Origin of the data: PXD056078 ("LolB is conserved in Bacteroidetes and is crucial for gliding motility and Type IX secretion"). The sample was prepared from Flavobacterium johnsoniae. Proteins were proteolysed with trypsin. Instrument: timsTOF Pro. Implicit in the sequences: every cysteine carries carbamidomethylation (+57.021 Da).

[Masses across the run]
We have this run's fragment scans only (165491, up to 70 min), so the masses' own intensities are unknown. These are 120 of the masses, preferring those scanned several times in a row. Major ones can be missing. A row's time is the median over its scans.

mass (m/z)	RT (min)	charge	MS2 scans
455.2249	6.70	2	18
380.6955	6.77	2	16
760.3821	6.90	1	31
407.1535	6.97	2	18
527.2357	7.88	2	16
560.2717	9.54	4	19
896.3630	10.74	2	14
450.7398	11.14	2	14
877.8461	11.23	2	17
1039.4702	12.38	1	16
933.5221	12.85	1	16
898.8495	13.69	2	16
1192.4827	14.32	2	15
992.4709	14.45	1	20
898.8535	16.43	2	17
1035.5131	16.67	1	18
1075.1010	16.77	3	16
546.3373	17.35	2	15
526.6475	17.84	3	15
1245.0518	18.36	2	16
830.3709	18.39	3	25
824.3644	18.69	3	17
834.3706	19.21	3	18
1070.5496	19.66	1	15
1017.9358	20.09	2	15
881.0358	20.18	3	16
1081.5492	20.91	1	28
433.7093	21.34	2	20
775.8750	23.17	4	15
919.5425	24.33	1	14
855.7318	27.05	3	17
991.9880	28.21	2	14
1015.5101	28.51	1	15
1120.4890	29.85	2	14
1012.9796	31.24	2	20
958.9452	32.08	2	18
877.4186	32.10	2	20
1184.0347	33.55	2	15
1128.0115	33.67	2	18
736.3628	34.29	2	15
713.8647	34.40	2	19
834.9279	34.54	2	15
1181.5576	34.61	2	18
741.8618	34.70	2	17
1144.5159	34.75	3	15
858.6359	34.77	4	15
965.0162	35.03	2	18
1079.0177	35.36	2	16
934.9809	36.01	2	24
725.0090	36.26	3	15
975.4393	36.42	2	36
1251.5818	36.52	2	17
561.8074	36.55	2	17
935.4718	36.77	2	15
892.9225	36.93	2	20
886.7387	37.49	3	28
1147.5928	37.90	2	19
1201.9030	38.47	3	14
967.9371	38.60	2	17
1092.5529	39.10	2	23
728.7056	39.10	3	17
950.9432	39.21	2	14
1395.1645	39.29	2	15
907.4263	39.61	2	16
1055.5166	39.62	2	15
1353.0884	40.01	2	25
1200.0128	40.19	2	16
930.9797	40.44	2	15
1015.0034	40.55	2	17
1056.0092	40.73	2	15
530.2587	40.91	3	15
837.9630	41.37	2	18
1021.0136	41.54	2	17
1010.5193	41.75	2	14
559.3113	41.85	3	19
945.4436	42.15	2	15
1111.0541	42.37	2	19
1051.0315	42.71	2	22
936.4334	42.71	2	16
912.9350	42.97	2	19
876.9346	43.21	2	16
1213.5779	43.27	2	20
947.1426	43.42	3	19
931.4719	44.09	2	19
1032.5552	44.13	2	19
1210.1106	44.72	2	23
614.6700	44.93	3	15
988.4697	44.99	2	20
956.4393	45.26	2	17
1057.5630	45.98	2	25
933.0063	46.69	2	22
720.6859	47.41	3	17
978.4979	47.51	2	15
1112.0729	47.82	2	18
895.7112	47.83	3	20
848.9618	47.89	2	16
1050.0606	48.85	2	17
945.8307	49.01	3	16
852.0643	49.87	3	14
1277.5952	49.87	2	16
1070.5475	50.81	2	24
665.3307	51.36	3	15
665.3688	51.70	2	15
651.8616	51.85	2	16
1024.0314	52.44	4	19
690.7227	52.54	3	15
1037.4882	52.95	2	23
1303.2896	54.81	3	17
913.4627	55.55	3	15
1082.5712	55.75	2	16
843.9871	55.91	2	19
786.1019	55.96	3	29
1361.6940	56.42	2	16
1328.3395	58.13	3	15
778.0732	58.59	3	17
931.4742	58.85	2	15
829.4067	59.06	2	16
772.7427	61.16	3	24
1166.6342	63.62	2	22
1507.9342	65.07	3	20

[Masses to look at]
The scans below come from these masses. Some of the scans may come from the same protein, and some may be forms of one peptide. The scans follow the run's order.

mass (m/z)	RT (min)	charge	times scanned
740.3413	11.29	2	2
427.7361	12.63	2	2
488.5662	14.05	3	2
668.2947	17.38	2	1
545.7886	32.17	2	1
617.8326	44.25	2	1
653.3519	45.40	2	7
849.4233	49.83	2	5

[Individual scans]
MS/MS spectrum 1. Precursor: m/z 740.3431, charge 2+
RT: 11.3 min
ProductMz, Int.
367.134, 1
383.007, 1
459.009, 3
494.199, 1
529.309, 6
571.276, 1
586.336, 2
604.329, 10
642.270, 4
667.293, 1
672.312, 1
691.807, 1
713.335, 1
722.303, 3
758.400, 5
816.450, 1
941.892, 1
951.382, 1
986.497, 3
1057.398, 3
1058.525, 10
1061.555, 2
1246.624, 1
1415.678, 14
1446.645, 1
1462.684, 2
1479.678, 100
Top hit: M[+15.9949]SSTALDNDPERK - 90%
From: Short-chain dehydrogenase/reductase SDR (Fjoh_1994, A5FIE3)
Annotated peaks: 529.309 [y4+], 986.497 [y8+], 494.199 [b5+], 722.303 [b7+], 951.382 [b9+], 667.293 [b12++], 571.276 [y10-NH3++], 1479.678 [p+]

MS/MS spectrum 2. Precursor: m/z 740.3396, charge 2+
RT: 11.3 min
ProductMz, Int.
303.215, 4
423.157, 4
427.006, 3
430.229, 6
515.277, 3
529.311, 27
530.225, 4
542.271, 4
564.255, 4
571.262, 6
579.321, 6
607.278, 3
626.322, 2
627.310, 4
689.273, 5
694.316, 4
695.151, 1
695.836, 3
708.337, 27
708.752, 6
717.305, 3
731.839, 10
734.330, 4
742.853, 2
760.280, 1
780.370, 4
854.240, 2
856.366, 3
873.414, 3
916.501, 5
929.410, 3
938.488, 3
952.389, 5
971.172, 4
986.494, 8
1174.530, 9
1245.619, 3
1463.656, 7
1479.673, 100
Top hit: M[+15.9949]SSTALDNDPERK - 99%
From: Short-chain dehydrogenase/reductase SDR (Fjoh_1994, A5FIE3)
Annotated peaks: 303.215 [y2+], 529.311 [y4+], 873.414 [y7+], 986.494 [y8+], 1245.619 [y11+], 423.157 [b4+], 607.278 [b6+], 626.322 [y5-H2O+], 627.310 [y5-NH3+], 1479.673 [p+]

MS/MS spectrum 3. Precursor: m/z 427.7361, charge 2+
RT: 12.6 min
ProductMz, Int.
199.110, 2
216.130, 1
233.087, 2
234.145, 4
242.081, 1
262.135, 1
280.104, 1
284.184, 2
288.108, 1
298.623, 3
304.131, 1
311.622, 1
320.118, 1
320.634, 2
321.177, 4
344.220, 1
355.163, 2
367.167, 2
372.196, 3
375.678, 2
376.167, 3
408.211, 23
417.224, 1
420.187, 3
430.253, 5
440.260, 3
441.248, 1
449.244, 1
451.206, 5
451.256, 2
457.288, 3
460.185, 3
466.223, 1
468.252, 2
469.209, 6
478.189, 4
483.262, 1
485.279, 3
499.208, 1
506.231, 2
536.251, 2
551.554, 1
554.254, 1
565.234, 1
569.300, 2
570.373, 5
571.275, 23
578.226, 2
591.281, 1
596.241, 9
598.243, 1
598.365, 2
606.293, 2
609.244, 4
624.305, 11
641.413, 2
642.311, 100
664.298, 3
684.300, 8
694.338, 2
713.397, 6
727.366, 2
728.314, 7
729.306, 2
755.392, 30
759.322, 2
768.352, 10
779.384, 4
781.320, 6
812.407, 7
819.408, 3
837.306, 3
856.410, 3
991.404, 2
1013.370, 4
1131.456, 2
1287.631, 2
Top hit: VIAYSSSK - 99%
From: Short-chain dehydrogenase/reductase SDR (Fjoh_1994, A5FIE3)
Annotated peaks: 234.145 [y2+], 321.177 [y3+], 408.211 [y4+], 571.275 [y5+], 642.311 [y6+], 755.392 [y7+], 554.254 [y5-NH3+], 624.305 [y6-H2O+]

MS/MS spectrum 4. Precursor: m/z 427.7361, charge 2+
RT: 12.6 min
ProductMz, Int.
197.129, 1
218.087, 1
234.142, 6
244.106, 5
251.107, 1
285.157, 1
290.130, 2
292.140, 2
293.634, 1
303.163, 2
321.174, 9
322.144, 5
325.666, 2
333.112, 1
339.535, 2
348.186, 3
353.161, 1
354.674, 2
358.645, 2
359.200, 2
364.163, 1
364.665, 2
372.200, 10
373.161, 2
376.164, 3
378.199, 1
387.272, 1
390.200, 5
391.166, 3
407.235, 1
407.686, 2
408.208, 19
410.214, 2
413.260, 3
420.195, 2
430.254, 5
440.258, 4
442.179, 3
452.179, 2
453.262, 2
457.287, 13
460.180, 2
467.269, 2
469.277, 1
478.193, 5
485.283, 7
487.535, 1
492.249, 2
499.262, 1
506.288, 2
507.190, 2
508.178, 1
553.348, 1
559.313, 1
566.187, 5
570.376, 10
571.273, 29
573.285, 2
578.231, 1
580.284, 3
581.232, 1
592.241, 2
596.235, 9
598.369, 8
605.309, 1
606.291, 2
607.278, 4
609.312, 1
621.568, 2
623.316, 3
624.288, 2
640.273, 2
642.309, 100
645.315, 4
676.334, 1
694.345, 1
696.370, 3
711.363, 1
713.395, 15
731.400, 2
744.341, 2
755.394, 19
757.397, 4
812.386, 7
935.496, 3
Same precursor as scan 3 and at about the same time. Shared peaks include that scan's y2+, y3+, y4+, y5+, y6+ and y7+.
Top hit: VIAYSSSK - 99%
From: Short-chain dehydrogenase/reductase SDR (Fjoh_1994, A5FIE3)
Annotated peaks: 234.142 [y2+], 321.174 [y3+], 408.208 [y4+], 571.273 [y5+], 642.309 [y6+], 755.394 [y7+], 378.199 [y7++], 303.163 [y3-H2O+], 390.200 [y4-H2O+], 624.288 [y6-H2O+]

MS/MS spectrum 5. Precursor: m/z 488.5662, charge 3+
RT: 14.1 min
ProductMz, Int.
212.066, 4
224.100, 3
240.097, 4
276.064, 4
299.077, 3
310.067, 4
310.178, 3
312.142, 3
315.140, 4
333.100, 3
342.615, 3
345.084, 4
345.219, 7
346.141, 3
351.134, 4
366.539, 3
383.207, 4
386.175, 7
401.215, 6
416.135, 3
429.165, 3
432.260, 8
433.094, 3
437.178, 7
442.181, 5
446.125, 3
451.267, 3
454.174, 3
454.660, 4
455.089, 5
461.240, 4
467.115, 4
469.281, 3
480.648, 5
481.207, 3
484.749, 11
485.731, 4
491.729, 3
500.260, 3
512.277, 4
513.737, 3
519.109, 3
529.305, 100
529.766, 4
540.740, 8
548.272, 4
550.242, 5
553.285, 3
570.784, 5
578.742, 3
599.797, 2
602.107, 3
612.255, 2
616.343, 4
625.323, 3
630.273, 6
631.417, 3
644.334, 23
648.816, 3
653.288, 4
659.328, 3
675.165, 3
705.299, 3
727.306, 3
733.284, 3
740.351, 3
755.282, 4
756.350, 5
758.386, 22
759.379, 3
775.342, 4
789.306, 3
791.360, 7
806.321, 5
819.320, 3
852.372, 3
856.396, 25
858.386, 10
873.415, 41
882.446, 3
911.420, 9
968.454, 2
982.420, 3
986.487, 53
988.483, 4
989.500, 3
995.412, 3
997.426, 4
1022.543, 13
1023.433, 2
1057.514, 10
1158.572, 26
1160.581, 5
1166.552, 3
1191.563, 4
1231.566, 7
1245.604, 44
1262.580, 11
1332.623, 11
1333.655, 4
Compared with scan 2, the neutral mass is about 15.99 Da lighter. Shared peaks include scan 2's y4+, y7+, y8+ and y11+.
Top hit: MSSTALDNDPERK - 99%
From: Short-chain dehydrogenase/reductase SDR (Fjoh_1994, A5FIE3)
Annotated peaks: 432.260 [y3+], 529.305 [y4+], 644.334 [y5+], 758.386 [y6+], 873.415 [y7+], 986.487 [y8+], 1057.514 [y9+], 1158.572 [y10+], 1245.604 [y11+], 1332.623 [y12+], 512.277 [y4-NH3+], 856.396 [y7-NH3+], 484.749 [y8-H2O++], 570.784 [y10-H2O++]

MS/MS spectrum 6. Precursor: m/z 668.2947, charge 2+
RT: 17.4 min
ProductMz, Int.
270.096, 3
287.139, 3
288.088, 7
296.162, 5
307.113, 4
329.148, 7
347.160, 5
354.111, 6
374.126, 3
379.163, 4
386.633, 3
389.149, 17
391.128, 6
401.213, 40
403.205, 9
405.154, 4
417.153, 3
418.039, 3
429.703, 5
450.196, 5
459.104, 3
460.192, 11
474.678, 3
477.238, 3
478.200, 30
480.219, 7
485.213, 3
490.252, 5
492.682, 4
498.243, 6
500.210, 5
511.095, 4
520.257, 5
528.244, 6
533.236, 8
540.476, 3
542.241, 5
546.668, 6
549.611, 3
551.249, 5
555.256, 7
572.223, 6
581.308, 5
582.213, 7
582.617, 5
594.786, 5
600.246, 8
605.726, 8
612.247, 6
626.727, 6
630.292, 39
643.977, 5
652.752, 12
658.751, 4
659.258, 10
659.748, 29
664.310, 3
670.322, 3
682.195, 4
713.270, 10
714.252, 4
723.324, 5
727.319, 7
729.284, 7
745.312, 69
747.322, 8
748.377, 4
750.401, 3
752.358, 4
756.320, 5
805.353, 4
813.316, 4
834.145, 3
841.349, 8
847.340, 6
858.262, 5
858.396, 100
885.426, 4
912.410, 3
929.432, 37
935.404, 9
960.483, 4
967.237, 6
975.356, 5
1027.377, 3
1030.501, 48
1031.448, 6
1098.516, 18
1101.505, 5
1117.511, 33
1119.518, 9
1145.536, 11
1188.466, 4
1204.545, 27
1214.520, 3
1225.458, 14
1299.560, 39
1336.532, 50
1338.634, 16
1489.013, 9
Compared with scan 5, this peptide measures about 128.10 Da lighter. Shifted by that mass: that scan's y4+ to 401.213 (y3+ here), y6+ to 630.292 (y5+ here), y7+ to 745.312 (y6+ here), y8+ to 858.396 (y7+ here), y9+ to 929.432 (y8+ here).
Top hit: MSSTALDNDPER - 99%
From: Short-chain dehydrogenase/reductase SDR (Fjoh_1994, A5FIE3)
Annotated peaks: 401.213 [y3+], 630.292 [y5+], 745.312 [y6+], 858.396 [y7+], 429.703 [y7++], 929.432 [y8+], 1117.511 [y10+], 1204.545 [y11+], 478.200 [b5+], 287.139 [y2-NH3+], 912.410 [y8-NH3+], 389.149 [b4-H2O+], 460.192 [b5-H2O+]

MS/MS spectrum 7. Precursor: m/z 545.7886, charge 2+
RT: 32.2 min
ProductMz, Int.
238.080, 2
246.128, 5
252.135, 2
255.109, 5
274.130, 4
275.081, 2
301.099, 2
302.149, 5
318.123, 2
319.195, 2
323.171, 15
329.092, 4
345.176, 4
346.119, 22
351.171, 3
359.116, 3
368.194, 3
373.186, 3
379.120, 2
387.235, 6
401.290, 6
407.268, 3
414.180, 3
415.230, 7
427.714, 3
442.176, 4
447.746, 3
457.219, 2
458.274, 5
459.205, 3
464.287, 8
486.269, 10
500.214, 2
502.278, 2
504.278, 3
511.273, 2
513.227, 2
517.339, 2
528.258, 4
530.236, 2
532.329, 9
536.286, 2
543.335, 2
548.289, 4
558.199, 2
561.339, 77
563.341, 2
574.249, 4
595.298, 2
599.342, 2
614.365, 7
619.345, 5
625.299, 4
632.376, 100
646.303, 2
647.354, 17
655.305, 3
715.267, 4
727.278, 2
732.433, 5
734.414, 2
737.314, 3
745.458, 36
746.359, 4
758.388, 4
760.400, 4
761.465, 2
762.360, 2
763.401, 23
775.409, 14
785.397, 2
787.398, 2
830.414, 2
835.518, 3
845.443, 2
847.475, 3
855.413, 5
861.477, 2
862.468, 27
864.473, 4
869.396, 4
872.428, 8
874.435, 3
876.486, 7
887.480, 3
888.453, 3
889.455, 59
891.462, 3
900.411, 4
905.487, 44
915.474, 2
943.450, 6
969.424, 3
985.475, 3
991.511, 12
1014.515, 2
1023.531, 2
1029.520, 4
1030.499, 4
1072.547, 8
Top hit: ANCIAPGFIK - 99%
From: Short-chain dehydrogenase/reductase SDR (Fjoh_1994, A5FIE3)
Annotated peaks: 407.268 [y3+], 464.287 [y4+], 561.339 [y5+], 632.376 [y6+], 745.458 [y7+], 905.487 [y8+], 346.119 [b3+], 459.205 [b4+], 530.236 [b5+], 888.453 [y8-NH3+], 329.092 [b3-NH3+], 442.176 [b4-NH3+], 318.123 [a3+], 275.081 [int. NC], 302.149 [int. PGF], 373.186 [int. APGF]
Apparently also in the isolation window: SINQDMLLR, 2+, precursor 545.29. Ions: 401.290 [y3+], 532.329 [y4+], 647.354 [y5+], 775.409 [y6+], 889.455 [y7+]

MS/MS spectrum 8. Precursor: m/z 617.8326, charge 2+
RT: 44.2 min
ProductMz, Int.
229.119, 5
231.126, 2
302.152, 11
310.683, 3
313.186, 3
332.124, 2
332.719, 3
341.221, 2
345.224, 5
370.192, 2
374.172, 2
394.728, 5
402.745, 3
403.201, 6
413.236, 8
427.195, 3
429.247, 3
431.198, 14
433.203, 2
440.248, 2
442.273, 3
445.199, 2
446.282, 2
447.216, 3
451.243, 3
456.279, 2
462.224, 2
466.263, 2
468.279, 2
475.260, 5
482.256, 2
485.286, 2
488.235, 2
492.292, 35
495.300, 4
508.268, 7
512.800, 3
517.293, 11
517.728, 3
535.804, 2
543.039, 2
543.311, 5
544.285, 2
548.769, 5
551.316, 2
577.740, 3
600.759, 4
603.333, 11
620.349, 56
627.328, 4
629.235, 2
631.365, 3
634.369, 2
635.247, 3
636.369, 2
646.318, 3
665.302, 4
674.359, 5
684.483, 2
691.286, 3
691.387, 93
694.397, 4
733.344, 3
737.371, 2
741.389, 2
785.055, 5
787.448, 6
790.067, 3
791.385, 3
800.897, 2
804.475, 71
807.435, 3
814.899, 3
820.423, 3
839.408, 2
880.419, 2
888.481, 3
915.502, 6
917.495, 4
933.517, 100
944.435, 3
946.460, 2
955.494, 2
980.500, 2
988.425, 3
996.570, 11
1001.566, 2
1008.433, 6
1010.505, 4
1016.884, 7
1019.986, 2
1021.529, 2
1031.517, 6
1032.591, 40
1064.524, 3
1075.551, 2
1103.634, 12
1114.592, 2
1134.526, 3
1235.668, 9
Top hit: MAVELAQFGIR - 99%
From: Short-chain dehydrogenase/reductase SDR (Fjoh_1994, A5FIE3)
Annotated peaks: 345.224 [y3+], 492.292 [y4+], 620.349 [y5+], 310.683 [y5++], 691.387 [y6+], 804.475 [y7+], 402.745 [y7++], 933.517 [y8+], 1032.591 [y9+], 1103.634 [y10+], 302.152 [b3+], 431.198 [b4+], 544.285 [b5+], 475.260 [y4-NH3+], 603.333 [y5-NH3+], 674.359 [y6-NH3+], 787.448 [y7-NH3+], 915.502 [y8-H2O+], 543.311 [y10-H2O++], 403.201 [a4+], 229.119 [int. VE], 313.186 [int. LAQ]

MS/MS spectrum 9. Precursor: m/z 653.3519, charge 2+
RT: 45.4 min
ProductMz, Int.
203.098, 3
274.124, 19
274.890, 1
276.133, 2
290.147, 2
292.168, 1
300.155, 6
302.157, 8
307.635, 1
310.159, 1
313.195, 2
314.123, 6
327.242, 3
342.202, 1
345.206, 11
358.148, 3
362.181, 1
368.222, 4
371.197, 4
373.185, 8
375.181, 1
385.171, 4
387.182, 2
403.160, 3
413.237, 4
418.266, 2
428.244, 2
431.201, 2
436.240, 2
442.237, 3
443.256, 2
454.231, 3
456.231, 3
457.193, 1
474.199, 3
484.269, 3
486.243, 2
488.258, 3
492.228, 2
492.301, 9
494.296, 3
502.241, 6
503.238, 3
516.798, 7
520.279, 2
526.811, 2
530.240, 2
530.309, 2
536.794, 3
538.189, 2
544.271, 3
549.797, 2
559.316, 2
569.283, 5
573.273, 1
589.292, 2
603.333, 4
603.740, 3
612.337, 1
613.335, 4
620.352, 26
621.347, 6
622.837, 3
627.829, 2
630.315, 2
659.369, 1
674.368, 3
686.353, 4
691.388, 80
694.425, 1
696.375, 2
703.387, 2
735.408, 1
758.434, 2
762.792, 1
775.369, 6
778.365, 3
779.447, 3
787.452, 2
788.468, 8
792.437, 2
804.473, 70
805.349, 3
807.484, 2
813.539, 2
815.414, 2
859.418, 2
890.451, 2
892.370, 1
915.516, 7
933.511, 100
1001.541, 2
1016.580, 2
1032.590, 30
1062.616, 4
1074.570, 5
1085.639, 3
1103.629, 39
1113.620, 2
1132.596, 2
Compared with scan 8, the neutral mass is about 71.04 Da heavier. Shared peaks include scan 8's y4+, y5+, y6+, y7+, y8+, y9+ and y10+. Shifted by that mass: scan 8's b3+ to 373.185 (b4+ here), b4+ to 502.241 (b5+ here).
Top hit: AMAVELAQFGIR - 99%
From: Short-chain dehydrogenase/reductase SDR (Fjoh_1994, A5FIE3)
Annotated peaks: 492.301 [y4+], 620.352 [y5+], 691.388 [y6+], 804.473 [y7+], 933.511 [y8+], 1032.590 [y9+], 516.798 [y9++], 1103.629 [y10+], 274.124 [b3+], 373.185 [b4+], 502.241 [b5+], 686.353 [b7+], 603.333 [y5-NH3+], 674.368 [y6-NH3+], 787.452 [y7-NH3+], 915.516 [y8-H2O+], 276.133 [int. QF], 300.155 [int. AVE], 342.202 [int. VEL]

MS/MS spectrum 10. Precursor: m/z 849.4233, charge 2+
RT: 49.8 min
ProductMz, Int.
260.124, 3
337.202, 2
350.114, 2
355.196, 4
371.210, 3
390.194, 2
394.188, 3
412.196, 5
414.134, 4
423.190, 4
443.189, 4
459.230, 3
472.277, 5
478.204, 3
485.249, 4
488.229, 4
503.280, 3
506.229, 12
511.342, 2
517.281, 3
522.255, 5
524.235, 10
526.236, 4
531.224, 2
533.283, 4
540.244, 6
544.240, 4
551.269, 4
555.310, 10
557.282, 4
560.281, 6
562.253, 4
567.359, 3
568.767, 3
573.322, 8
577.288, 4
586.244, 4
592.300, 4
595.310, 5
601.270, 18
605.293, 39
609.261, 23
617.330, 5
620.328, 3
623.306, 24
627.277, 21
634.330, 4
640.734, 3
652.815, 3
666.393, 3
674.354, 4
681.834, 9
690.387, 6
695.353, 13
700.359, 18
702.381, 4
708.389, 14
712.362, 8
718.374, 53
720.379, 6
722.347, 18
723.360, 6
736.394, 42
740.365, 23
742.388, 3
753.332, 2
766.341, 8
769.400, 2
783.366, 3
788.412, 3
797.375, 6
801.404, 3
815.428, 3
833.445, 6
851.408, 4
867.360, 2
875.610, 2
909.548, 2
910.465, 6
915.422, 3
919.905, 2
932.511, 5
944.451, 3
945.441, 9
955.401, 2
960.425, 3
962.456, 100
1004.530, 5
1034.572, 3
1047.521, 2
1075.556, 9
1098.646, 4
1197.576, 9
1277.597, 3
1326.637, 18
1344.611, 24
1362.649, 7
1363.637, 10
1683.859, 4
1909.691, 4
Top hit: YTTGTVLPVDGGNSIGF - 99%
From: Short-chain dehydrogenase/reductase SDR (Fjoh_1994, A5FIE3)
Annotated peaks: 766.341 [y8+], 962.456 [y10+], 1075.556 [y11+], 423.190 [b4+], 524.235 [b5+], 623.306 [b6+], 736.394 [b7+], 833.445 [b8+], 932.511 [b9+], 1047.521 [b10+], 1362.649 [b14+], 944.451 [y10-H2O+], 945.441 [y10-NH3+], 506.229 [b5-H2O+], 605.293 [b6-H2O+], 718.374 [b7-H2O+], 815.428 [b8-H2O+], 595.310 [a6+], 260.124 [int. TTG], 540.244 [int. PVDGGN]

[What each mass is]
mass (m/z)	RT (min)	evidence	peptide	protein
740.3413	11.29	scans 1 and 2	M[+15.9949]SSTALDNDPERK	Short-chain dehydrogenase/reductase SDR (A5FIE3)
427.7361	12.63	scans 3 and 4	VIAYSSSK	Short-chain dehydrogenase/reductase SDR (A5FIE3)
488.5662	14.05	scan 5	MSSTALDNDPERK	Short-chain dehydrogenase/reductase SDR (A5FIE3)
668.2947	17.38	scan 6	MSSTALDNDPER	Short-chain dehydrogenase/reductase SDR (A5FIE3)
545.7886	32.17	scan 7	ANCIAPGFIK	Short-chain dehydrogenase/reductase SDR (A5FIE3)
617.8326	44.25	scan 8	MAVELAQFGIR	Short-chain dehydrogenase/reductase SDR (A5FIE3)
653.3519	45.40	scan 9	AMAVELAQFGIR	Short-chain dehydrogenase/reductase SDR (A5FIE3)
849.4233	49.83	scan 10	YTTGTVLPVDGGNSIGF	Short-chain dehydrogenase/reductase SDR (A5FIE3)

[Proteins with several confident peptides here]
- Scans 1, 2, 3, 4, 5, 6, 7, 8, 9 and 10: 7 peptides of Short-chain dehydrogenase/reductase SDR (Fjoh_1994, A5FIE3). These scans cover residues 145-152, 161-182, 185-197 and 229-245 of its 245 residues.